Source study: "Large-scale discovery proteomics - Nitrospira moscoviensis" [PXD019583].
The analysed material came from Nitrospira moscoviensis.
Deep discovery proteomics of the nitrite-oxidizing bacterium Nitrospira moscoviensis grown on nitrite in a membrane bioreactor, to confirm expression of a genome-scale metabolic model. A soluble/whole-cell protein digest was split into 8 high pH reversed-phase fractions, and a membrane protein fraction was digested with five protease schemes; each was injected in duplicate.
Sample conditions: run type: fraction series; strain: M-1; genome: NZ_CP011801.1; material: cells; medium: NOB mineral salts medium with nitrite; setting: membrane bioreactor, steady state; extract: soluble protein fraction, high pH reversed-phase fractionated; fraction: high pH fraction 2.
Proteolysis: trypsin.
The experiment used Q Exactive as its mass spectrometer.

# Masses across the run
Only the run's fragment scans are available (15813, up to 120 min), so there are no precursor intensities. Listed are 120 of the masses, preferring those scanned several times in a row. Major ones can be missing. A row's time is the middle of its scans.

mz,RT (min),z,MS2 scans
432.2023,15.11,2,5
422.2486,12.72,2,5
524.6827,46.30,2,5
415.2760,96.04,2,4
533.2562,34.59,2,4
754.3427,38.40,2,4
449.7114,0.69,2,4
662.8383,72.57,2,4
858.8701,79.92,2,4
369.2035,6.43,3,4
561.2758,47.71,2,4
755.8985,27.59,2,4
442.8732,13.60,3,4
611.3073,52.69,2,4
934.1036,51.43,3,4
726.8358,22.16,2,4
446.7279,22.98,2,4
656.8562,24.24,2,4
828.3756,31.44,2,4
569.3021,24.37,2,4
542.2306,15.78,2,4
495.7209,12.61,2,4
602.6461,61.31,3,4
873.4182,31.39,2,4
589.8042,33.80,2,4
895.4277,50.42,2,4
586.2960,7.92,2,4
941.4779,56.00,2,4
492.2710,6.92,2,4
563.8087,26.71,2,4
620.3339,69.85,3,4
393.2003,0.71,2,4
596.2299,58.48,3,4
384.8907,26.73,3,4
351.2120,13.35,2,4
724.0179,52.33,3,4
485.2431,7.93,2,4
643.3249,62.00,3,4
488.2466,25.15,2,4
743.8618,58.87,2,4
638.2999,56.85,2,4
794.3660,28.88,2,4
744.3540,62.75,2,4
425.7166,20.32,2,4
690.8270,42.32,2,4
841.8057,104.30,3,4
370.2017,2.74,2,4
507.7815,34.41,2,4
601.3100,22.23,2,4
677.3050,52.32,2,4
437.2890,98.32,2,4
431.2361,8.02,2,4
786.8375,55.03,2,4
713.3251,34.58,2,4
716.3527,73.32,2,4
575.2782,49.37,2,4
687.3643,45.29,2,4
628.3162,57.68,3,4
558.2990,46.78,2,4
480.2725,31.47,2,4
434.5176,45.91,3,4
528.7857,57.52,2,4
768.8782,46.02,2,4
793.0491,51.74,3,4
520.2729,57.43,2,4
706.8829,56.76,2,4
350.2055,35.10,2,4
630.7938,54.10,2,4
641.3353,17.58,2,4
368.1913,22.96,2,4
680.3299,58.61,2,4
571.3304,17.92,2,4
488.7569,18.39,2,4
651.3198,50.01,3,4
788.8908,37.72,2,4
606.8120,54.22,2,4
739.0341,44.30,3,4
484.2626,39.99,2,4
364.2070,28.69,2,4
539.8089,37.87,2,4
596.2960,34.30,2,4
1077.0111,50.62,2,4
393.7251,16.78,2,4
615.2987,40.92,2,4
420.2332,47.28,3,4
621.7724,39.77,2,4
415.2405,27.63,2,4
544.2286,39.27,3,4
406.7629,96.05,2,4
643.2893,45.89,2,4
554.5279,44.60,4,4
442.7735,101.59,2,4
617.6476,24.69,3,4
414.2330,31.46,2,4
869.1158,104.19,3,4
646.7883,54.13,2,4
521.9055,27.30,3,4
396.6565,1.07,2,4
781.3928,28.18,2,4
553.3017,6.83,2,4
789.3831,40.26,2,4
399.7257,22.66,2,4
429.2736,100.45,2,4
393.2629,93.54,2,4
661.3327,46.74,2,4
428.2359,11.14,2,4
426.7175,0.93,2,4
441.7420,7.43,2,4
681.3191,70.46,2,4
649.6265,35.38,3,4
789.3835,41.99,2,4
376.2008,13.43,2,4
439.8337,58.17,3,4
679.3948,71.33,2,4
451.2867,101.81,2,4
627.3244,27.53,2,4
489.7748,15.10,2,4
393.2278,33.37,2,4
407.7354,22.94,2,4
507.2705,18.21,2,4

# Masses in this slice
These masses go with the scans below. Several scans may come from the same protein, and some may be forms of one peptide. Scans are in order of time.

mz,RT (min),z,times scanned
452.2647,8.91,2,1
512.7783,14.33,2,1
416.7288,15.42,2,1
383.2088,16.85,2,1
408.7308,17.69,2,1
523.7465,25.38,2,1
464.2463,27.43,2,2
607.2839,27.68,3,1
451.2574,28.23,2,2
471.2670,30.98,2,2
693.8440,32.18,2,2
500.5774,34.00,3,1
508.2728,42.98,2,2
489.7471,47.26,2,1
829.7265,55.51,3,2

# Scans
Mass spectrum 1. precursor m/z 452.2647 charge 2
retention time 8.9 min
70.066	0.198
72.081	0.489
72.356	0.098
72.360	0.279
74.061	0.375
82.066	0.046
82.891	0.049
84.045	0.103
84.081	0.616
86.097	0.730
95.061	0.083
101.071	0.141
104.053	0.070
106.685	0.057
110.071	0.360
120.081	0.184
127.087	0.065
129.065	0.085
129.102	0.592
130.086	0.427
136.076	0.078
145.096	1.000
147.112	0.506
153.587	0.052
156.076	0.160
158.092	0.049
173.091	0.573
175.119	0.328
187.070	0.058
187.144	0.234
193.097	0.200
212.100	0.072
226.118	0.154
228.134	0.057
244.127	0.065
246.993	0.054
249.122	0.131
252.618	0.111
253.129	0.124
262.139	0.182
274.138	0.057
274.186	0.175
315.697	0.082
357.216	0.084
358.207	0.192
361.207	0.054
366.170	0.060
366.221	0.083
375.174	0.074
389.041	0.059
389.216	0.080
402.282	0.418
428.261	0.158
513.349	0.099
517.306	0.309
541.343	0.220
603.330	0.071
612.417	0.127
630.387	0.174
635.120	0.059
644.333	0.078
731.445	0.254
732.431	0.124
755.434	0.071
Candidates:
1. TATLDVRK: very strong, 99%
Peak assignments: 72.081 immonium V | 74.061 a1 | 84.081 immonium K-17 | 86.097 immonium L/I | 129.102 y1-18 | 130.086 y1-17 | 145.096 a2 | 147.112 y1 | 173.091 b2 | 274.138 b3 | 315.697 y5^2 | 357.216 y6-18^2 | 366.221 y6^2 | 402.282 y3 | 517.306 y4 | 630.387 y5 | 731.445 y6

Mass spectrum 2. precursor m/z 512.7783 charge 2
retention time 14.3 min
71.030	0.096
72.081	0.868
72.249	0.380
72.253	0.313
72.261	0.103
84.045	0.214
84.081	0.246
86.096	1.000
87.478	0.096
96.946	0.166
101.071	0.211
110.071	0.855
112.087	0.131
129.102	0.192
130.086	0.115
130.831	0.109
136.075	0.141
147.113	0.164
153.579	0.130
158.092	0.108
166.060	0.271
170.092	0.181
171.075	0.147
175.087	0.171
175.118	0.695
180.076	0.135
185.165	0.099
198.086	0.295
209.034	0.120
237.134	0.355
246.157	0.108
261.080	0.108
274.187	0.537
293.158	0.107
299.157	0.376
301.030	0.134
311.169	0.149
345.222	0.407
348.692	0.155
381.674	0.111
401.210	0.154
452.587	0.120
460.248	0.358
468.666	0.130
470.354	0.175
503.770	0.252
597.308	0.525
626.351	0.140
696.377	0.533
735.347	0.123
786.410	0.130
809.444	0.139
Candidates:
1. QSIVHDAVR: very strong, 99%
Peak assignments: 72.081 immonium V | 84.045 immonium Q-17 | 86.096 immonium L/I | 101.071 a1 | 110.071 immonium H | 112.087 immonium R-17 | 158.092 y1-17 | 175.118 y1 | 198.086 b2-18 | 237.134 internal VH | 274.187 y2 | 299.157 y5^2 | 311.169 b3-18 | 345.222 y3 | 348.692 y6^2 | 460.248 y4 | 503.770 p-18^2 | 597.308 y5 | 696.377 y6

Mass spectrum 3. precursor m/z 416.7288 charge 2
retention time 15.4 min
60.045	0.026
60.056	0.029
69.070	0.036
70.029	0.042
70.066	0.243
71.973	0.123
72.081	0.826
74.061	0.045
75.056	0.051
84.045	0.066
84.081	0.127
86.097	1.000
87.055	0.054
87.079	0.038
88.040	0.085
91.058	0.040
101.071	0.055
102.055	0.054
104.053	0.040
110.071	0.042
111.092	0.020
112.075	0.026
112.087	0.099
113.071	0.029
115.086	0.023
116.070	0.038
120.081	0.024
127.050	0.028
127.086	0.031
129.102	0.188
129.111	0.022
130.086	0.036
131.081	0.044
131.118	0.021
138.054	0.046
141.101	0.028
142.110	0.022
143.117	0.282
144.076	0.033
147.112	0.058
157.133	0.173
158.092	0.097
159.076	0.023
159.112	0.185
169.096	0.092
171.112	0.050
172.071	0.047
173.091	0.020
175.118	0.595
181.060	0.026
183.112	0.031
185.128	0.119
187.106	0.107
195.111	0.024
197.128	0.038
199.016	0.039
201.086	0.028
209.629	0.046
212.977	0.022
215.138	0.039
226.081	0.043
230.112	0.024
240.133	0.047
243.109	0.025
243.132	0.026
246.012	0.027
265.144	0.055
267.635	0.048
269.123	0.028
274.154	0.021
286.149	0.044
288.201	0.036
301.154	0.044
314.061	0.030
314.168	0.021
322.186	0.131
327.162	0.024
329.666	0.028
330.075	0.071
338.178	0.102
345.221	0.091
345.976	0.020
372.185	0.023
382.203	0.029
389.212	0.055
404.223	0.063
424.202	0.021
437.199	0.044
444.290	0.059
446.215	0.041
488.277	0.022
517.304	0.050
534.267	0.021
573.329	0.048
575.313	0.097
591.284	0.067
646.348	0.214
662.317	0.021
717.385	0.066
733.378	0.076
Candidates:
1. VSASVVDR: very strong, 99%
Peak assignments: 60.045 immonium S | 72.081 immonium V | 88.040 immonium D | 112.087 immonium R-17 | 158.092 y1-17 | 159.112 a2 | 169.096 b2-18 | 175.118 y1 | 187.106 b2 | 240.133 b3-18 | 314.168 internal VVD | 327.162 b4-18 | 372.185 y3-17 | 389.212 y3 | 488.277 y4 | 575.313 y5 | 646.348 y6 | 733.378 y7
Likely co-fragmented peptide: NGAGPDFR/2 at m/z 417.20, with 172.071 b2 | 243.109 b3 | 322.186 y2 | 534.267 y4 | 591.284 y5 | 662.317 y6

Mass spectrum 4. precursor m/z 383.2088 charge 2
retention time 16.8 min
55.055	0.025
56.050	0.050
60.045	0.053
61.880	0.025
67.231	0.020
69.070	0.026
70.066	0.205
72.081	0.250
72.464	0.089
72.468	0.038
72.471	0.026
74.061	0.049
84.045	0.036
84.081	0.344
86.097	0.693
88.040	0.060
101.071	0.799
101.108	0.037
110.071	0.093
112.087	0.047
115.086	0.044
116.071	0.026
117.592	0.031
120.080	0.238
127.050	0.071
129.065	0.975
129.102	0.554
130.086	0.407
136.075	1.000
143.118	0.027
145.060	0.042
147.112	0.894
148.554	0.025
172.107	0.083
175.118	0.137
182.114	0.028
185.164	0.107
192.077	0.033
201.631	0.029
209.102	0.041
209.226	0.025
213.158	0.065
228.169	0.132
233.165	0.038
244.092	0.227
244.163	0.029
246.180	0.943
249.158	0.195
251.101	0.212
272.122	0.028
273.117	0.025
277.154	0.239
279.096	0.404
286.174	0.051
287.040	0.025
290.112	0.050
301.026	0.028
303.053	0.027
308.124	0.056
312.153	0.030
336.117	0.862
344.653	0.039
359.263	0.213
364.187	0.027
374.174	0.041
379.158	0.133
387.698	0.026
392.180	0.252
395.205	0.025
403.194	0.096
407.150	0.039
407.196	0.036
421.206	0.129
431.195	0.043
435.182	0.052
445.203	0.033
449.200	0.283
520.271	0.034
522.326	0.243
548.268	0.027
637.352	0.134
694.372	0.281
Candidates:
1. AGDYIVK: very strong, 99%
Peak assignments: 72.081 immonium V | 84.081 immonium K-17 | 86.097 immonium L/I | 88.040 immonium D | 101.071 a2 | 101.108 immonium K | 129.065 b2 | 129.102 y1-18 | 130.086 y1-17 | 136.075 immonium Y | 147.112 y1 | 185.164 internal IV-28 | 213.158 internal IV | 228.169 y2-18 | 244.092 b3 | 246.180 y2 | 249.158 internal YI-28 | 251.101 internal DY-28 | 277.154 internal YI | 279.096 internal DY | 336.117 internal GDY | 359.263 y3 | 379.158 a4 | 392.180 internal DYI | 407.150 b4 | 449.200 internal GDYI | 522.326 y4 | 637.352 y5 | 694.372 y6

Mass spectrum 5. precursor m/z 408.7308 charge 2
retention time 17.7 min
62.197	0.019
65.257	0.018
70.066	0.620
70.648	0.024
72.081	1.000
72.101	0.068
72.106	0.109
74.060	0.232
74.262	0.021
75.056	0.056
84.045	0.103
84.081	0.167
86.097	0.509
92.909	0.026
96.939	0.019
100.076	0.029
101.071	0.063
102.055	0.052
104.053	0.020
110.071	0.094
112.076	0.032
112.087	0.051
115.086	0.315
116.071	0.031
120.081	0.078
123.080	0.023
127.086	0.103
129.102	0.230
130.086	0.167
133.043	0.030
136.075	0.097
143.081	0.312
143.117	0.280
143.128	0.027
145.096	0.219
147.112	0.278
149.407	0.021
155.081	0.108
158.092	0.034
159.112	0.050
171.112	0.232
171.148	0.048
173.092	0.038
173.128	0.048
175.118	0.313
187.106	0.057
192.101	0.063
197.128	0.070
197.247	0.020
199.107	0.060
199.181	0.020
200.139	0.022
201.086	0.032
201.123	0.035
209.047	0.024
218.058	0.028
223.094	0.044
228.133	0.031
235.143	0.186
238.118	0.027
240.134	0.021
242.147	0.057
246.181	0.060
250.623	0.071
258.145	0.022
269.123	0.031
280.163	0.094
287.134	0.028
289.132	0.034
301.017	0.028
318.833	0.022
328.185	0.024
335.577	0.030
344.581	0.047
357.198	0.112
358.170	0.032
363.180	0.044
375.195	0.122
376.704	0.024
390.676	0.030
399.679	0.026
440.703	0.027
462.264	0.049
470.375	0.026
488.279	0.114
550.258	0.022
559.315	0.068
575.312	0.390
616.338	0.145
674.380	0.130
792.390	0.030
Candidates:
1. AAVSLAER: very strong, 99%
Peak assignments: 72.081 immonium V | 84.045 immonium E-18 | 86.097 immonium L/I | 102.055 immonium E | 112.087 immonium R-17 | 115.086 a2 | 143.081 b2 | 158.092 y1-17 | 175.118 y1 | 240.134 internal AVS-18 | 242.147 b3 | 258.145 internal AVS | 287.134 y2-17 | 358.170 y3-17 | 375.195 y3 | 488.279 y4 | 575.312 y5 | 674.380 y6

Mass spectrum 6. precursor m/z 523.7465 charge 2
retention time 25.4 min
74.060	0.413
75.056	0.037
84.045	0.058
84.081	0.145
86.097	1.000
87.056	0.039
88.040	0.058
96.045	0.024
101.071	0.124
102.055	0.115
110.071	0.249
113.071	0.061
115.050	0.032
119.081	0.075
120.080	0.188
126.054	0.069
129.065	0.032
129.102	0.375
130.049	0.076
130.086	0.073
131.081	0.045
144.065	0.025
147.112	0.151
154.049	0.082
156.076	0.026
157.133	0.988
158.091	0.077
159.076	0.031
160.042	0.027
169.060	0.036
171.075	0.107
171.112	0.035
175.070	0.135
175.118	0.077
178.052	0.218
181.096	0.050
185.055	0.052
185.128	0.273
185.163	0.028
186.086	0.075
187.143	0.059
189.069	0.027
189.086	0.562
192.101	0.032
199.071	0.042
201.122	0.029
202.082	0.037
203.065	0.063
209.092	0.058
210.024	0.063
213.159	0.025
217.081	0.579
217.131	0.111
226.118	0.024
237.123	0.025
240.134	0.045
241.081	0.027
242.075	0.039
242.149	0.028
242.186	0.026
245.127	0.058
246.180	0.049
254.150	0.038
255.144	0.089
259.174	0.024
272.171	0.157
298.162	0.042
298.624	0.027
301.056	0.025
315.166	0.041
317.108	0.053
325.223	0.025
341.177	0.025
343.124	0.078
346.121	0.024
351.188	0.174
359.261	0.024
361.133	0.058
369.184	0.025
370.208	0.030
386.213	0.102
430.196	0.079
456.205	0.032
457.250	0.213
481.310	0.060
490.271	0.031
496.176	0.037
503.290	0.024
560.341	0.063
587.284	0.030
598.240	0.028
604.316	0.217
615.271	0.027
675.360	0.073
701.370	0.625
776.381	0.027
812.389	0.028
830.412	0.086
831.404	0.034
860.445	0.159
Candidates:
1. SEEPFANPR: very strong, 99%
Peak assignments: 84.045 immonium E-18 | 87.056 immonium N | 102.055 immonium E | 120.080 immonium F | 158.091 y1-17 | 175.118 y1 | 189.086 a2 | 199.071 b2-18 | 217.081 b2 | 255.144 y2-17 | 272.171 y2 | 346.121 b3 | 351.188 y6^2 | 369.184 y3-17 | 386.213 y3 | 457.250 y4 | 604.316 y5 | 701.370 y6 | 830.412 y7
Likely co-fragmented peptide: ALGQDSNLVK/2 at m/z 522.79, with 147.112 y1 | 185.128 b2 | 242.149 b3 | 246.180 y2 | 359.261 y3 | 370.208 b4 | 560.341 y5 | 675.360 y6 | 860.445 y8

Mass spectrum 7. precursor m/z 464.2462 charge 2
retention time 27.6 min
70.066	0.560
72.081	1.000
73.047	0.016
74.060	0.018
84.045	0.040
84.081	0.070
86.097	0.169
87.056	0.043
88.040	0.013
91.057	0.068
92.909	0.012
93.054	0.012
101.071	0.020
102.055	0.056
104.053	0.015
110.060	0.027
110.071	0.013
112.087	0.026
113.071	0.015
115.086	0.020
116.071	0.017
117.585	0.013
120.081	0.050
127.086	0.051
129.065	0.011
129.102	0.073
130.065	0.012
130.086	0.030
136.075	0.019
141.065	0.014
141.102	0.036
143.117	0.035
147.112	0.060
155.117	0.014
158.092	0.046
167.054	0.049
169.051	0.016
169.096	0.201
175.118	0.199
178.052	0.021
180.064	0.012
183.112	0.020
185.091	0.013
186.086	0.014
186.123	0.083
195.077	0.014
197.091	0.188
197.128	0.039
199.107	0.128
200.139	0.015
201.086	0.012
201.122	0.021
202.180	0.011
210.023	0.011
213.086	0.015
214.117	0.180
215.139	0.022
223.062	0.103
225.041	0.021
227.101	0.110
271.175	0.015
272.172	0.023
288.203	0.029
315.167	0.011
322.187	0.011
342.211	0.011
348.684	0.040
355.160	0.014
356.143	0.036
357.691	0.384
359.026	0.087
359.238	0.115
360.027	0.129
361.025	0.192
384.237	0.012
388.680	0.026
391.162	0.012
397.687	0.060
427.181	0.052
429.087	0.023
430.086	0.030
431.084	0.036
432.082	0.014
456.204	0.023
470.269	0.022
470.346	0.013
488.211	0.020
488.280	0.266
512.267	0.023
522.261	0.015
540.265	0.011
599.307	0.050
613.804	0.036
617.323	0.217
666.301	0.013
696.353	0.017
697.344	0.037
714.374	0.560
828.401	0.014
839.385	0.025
Candidates:
1. VNPEEALR: very strong, 99%
Peak assignments: 70.066 immonium P | 72.081 immonium V | 84.045 immonium E-18 | 86.097 immonium L/I | 87.056 immonium N | 102.055 immonium E | 112.087 immonium R-17 | 158.092 y1-17 | 175.118 y1 | 186.123 a2 | 197.091 b2-17 | 199.107 internal PE-28 | 201.086 internal EA | 214.117 b2 | 227.101 internal PE | 271.175 y2-17 | 288.203 y2 | 342.211 y3-17 | 348.684 y6-18^2 | 356.143 internal PEE | 357.691 y6^2 | 359.238 y3 | 427.181 internal PEEA | 470.269 y4-18 | 488.280 y4 | 540.265 internal PEEAL | 599.307 y5-18 | 617.323 y5 | 697.344 y6-17 | 714.374 y6

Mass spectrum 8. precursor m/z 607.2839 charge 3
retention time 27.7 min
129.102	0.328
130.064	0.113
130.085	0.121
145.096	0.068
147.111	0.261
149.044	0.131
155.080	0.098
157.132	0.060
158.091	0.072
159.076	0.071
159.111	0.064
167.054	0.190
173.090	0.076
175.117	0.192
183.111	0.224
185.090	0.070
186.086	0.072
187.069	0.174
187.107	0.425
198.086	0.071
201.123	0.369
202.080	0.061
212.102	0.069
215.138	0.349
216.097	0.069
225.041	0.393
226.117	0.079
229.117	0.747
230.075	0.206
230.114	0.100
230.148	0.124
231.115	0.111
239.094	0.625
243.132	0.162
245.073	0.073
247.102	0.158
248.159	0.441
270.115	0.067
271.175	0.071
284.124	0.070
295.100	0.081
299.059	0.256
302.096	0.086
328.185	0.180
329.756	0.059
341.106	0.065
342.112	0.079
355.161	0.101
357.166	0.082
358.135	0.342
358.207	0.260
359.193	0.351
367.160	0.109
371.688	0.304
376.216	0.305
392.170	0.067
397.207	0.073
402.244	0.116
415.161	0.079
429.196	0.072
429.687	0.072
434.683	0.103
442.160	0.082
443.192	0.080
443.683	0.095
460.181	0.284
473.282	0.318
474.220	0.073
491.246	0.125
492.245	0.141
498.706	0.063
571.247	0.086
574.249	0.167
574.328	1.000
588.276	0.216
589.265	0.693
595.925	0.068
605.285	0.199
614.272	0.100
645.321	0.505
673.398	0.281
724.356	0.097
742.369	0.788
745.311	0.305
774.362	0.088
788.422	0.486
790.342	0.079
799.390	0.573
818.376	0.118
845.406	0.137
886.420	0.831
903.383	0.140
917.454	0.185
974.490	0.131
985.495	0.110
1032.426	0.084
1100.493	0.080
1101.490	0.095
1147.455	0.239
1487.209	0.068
Candidates:
1. GSTRGDGNTGEDVTANLR: very strong, 99%
Peak assignments: 158.091 y1-17 | 175.117 y1 | 230.075 internal GDG | 230.114 b5^2 | 271.175 y2-17 | 302.096 internal GED | 402.244 y3 | 443.192 b10-18^2 | 443.683 b10-17^2 | 473.282 y4 | 574.249 b6 | 574.328 y5 | 588.276 y17^3 | 673.398 y6 | 745.311 b8 | 788.422 y7 | 903.383 b10 | 917.454 y8 | 974.490 y9 | 1032.426 b11 | 1147.455 b12
Likely co-fragmented peptide: LDVSGPPGDQTK/2 at m/z 607.31, with 147.111 y1 | 229.117 b2 | 248.159 y2 | 328.185 b3 | 376.216 y3 | 491.246 y4 | 645.321 y6 | 742.369 y7 | 799.390 y8 | 886.420 y9 | 985.495 y10

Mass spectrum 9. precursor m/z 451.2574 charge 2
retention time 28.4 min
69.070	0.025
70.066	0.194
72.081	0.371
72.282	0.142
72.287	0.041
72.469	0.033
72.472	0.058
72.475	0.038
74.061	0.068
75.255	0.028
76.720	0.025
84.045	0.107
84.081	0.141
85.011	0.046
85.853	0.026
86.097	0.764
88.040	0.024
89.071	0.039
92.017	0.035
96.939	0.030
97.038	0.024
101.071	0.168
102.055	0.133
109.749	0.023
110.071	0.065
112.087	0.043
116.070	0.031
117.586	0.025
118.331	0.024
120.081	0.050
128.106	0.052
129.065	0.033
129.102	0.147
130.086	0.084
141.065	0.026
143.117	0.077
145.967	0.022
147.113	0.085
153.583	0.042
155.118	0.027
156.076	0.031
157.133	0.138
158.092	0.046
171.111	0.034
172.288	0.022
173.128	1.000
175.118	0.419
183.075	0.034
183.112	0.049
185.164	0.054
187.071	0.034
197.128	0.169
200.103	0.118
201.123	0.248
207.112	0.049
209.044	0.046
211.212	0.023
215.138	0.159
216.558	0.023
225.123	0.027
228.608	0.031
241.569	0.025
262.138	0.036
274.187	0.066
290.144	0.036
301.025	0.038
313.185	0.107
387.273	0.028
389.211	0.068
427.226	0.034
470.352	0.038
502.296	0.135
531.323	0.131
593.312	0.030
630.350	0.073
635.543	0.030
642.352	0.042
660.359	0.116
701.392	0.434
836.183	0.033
Candidates:
1. TVAQLVDR: very strong, 99%
Peak assignments: 72.081 immonium V | 74.061 a1 | 84.045 immonium Q-17 | 86.097 immonium L/I | 88.040 immonium D | 101.071 immonium Q | 112.087 immonium R-17 | 143.117 internal VA-28 | 158.092 y1-17 | 171.111 internal VA | 173.128 a2 | 175.118 y1 | 183.112 b2-18 | 200.103 internal AQ | 201.123 b2 | 290.144 y2 | 313.185 internal AQL | 389.211 y3 | 502.296 y4 | 630.350 y5 | 701.392 y6

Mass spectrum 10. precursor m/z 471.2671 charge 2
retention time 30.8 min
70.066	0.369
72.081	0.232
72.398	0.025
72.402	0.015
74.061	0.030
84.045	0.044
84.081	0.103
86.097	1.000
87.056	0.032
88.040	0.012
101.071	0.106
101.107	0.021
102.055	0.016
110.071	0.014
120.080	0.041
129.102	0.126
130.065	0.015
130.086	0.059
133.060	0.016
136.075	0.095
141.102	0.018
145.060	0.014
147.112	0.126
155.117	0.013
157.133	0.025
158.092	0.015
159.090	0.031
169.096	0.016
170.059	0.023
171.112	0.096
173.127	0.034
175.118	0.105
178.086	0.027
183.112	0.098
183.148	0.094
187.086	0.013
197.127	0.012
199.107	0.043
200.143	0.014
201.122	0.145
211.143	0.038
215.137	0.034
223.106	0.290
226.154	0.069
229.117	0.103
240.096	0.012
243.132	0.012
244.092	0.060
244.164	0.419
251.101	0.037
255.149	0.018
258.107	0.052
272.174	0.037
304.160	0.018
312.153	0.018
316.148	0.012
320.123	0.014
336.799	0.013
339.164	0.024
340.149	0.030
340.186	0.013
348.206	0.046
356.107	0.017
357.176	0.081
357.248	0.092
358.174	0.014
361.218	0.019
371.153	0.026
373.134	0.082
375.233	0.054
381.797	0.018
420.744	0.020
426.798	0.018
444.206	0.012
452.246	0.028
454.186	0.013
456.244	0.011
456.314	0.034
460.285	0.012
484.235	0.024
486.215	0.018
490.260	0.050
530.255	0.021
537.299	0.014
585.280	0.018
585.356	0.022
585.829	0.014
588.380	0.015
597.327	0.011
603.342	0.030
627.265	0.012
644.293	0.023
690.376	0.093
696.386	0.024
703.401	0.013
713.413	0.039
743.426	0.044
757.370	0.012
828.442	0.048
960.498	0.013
Candidates:
1. LDQEVLPK: very strong, 99%
Peak assignments: 70.066 immonium P | 72.081 immonium V | 84.045 immonium E-18 | 84.081 immonium K-17 | 86.097 immonium L/I | 88.040 immonium D | 101.071 immonium Q | 101.107 immonium K | 102.055 immonium E | 129.102 y1-18 | 130.086 y1-17 | 147.112 y1 | 183.148 internal LP-28 | 201.122 a2 | 211.143 internal LP | 226.154 y2-18 | 229.117 b2 | 240.096 internal QE-18 | 244.092 internal DQ | 244.164 y2 | 258.107 internal QE | 339.164 b3-18 | 340.149 b3-17 | 348.206 y6-18^2 | 357.176 b3 | 357.248 y3 | 373.134 internal DQE | 456.314 y4 | 486.215 b4 | 585.280 b5 | 585.356 y5 | 696.386 y6-17 | 713.413 y6 | 828.442 y7
Likely co-fragmented peptide: SYSIDTVR/2 at m/z 470.74, with 175.118 y1 | 251.101 b2 | 375.233 y3 | 490.260 y4 | 603.342 y5 | 690.376 y6

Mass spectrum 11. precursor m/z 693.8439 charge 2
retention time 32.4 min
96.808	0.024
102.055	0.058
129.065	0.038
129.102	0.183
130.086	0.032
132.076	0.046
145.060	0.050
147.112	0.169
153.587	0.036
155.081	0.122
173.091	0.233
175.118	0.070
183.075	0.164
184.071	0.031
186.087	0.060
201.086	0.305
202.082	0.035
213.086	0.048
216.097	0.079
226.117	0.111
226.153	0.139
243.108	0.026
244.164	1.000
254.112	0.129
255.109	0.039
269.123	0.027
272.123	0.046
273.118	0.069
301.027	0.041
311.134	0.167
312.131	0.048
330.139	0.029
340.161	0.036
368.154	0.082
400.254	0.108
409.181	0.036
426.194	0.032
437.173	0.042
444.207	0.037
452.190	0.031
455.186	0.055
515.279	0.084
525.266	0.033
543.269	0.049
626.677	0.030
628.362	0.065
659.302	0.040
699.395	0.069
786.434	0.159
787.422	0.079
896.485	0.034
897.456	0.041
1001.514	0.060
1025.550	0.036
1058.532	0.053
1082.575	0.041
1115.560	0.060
Candidates:
1. EAAGGSQSALDGVPK: very strong, 99%
Peak assignments: 102.055 a1 | 129.065 internal AG | 129.102 y1-18 | 130.086 y1-17 | 145.060 internal GS | 147.112 y1 | 173.091 a2 | 183.075 b2-18 | 184.071 internal GGS-18 | 186.087 internal AGG | 201.086 b2 | 202.082 internal GGS | 216.097 internal SQ | 226.153 y2-18 | 244.164 y2 | 254.112 b3-18 | 255.109 internal GSQ-18 | 272.123 b3 | 273.118 internal GSQ | 311.134 b4-18 | 330.139 internal GGSQ | 368.154 b5-18 | 400.254 y4 | 455.186 b6-18 | 515.279 y5 | 628.362 y6 | 699.395 y7 | 786.434 y8 | 896.485 y9-18 | 897.456 y9-17 | 1001.514 y10 | 1058.532 y11 | 1115.560 y12

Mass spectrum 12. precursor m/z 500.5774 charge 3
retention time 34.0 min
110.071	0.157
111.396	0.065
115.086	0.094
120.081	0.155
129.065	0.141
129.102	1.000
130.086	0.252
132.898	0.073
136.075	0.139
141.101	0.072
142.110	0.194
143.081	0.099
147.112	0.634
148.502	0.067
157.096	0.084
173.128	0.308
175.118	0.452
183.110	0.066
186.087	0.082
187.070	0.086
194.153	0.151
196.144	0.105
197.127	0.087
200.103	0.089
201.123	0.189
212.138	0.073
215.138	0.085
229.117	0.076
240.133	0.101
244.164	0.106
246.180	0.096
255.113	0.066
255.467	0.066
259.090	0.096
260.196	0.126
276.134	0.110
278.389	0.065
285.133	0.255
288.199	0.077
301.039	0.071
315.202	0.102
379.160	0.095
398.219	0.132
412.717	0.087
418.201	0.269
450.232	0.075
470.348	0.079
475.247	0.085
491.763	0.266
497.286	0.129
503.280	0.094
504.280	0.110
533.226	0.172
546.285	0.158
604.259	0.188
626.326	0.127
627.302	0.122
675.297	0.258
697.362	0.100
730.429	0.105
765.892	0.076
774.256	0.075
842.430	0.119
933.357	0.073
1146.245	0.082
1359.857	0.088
Candidates:
1. FHLVEAQAADQDR: very strong, 99%
Peak assignments: 110.071 immonium H | 120.081 immonium F | 175.118 y1 | 285.133 b2 | 398.219 b3 | 418.201 y3 | 475.247 b9-18^2 | 497.286 b4 | 533.226 y4 | 604.259 y5 | 626.326 b5 | 675.297 y6 | 697.362 b6

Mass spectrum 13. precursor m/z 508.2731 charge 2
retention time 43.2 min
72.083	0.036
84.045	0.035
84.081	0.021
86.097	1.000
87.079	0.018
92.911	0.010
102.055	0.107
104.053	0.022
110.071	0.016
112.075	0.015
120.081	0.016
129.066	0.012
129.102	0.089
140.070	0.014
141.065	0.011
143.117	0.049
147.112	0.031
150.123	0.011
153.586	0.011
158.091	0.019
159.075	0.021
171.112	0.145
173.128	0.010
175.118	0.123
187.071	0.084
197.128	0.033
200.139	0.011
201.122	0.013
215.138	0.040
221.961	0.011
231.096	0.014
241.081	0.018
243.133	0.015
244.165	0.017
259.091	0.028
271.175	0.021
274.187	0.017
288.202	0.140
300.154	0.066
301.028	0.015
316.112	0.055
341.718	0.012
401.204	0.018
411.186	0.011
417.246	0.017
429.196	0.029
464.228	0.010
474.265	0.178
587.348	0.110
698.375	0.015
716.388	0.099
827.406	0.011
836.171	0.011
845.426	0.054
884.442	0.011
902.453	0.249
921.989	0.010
Candidates:
1. IGEEIGELR: very strong, 99%
Peak assignments: 84.045 immonium E-18 | 86.097 immonium L/I | 102.055 immonium E | 143.117 a2 | 158.091 y1-17 | 159.075 internal GE-28 | 171.112 b2 | 175.118 y1 | 187.071 internal GE | 215.138 internal EI-28 | 231.096 internal EE-28 | 241.081 internal EE-18 | 243.133 internal EI | 259.091 internal EE | 271.175 y2-17 | 288.202 y2 | 300.154 b3 | 316.112 internal GEE | 401.204 a4 | 411.186 b4-18 | 417.246 y3 | 429.196 b4 | 474.265 y4 | 587.348 y5 | 698.375 y6-18 | 716.388 y6 | 845.426 y7 | 884.442 y8-18 | 902.453 y8

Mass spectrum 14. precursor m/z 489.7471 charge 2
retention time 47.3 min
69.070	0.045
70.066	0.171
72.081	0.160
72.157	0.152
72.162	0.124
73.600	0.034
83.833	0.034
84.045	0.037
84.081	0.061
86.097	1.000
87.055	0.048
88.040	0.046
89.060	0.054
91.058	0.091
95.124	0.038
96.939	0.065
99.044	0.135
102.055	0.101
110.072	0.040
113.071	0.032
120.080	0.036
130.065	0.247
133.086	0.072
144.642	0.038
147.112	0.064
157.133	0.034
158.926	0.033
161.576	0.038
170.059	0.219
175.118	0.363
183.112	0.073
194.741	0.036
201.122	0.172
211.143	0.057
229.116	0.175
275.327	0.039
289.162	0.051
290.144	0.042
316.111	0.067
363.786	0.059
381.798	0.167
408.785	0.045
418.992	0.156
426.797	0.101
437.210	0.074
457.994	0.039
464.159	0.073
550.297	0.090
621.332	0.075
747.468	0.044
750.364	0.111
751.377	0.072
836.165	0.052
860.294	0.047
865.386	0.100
Candidates:
1. IDEALFDR: very strong, 99%
Peak assignments: 84.045 immonium E-18 | 86.097 immonium L/I | 88.040 immonium D | 102.055 immonium E | 120.080 immonium F | 175.118 y1 | 201.122 a2 | 229.116 b2 | 290.144 y2 | 316.111 internal DEA | 437.210 y3 | 550.297 y4 | 621.332 y5 | 750.364 y6 | 865.386 y7

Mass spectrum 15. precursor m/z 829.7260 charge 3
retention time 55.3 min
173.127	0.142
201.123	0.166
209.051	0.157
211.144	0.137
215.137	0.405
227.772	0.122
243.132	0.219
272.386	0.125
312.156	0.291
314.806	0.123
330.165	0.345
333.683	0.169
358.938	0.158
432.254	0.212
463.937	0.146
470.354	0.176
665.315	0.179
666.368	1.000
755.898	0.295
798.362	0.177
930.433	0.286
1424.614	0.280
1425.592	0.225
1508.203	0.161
Candidates:
1. LESLADPSHIGDIDENDPHSVAR: weak, 60%
2. other: weak, 40%
Peak assignments: 173.127 internal SL-28 | 201.123 internal SL | 215.137 a2 | 243.132 b2 | 312.156 b3-18 | 330.165 b3 | 333.683 y6^2 | 432.254 y4 | 666.368 y6 | 1424.614 y13

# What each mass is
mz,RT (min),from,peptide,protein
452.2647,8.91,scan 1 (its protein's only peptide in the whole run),TATLDVRK,Uncharacterized protein (A0A0K2GCX7) (rests on one peptide)
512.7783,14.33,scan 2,QSIVHDAVR,asparagine synthase (glutamine-hydrolyzing) (A0A0K2GGA1)
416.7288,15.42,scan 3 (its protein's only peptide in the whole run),VSASVVDR,Heme-binding protein (A0A0K2G927) (rests on one peptide)
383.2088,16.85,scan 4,AGDYIVK,ctpA
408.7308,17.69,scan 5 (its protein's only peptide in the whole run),AAVSLAER,yabD (rests on one peptide)
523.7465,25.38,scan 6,SEEPFANPR,ligA
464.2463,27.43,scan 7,VNPEEALR,mazG
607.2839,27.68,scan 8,GSTRGDGNTGEDVTANLR,ligA
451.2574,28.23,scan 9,TVAQLVDR,ligA
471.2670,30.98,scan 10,LDQEVLPK,ispU
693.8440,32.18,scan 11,EAAGGSQSALDGVPK,mazG
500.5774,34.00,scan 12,FHLVEAQAADQDR,mazG
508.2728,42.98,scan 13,IGEEIGELR,mazG
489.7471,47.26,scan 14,IDEALFDR,ispU
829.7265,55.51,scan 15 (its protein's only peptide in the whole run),LESLADPSHIGDIDENDPHSVAR (uncertain),"Putative Regulatory protein, FmdB family (A0A0K2G8X6), if the peptide is right (rests on one peptide)"

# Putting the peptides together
- Scans 6, 8 and 9: 3 peptides of DNA ligase (ligA, A0A0K2GCN1). These scans cover residues 167-184, 227-235 and 490-497 of its 707 residues.
- Scans 7, 11, 12 and 13: 4 peptides of Nucleoside triphosphate pyrophosphohydrolase (mazG, A0A0K2G994). These scans cover residues 126-140, 176-184, 227-234 and 244-256 of its 298 residues.
- Scans 10 and 14: 2 peptides of Isoprenyl transferase (ispU, A0A0K2GA60). These scans cover residues 21-28 and 181-188 of its 261 residues.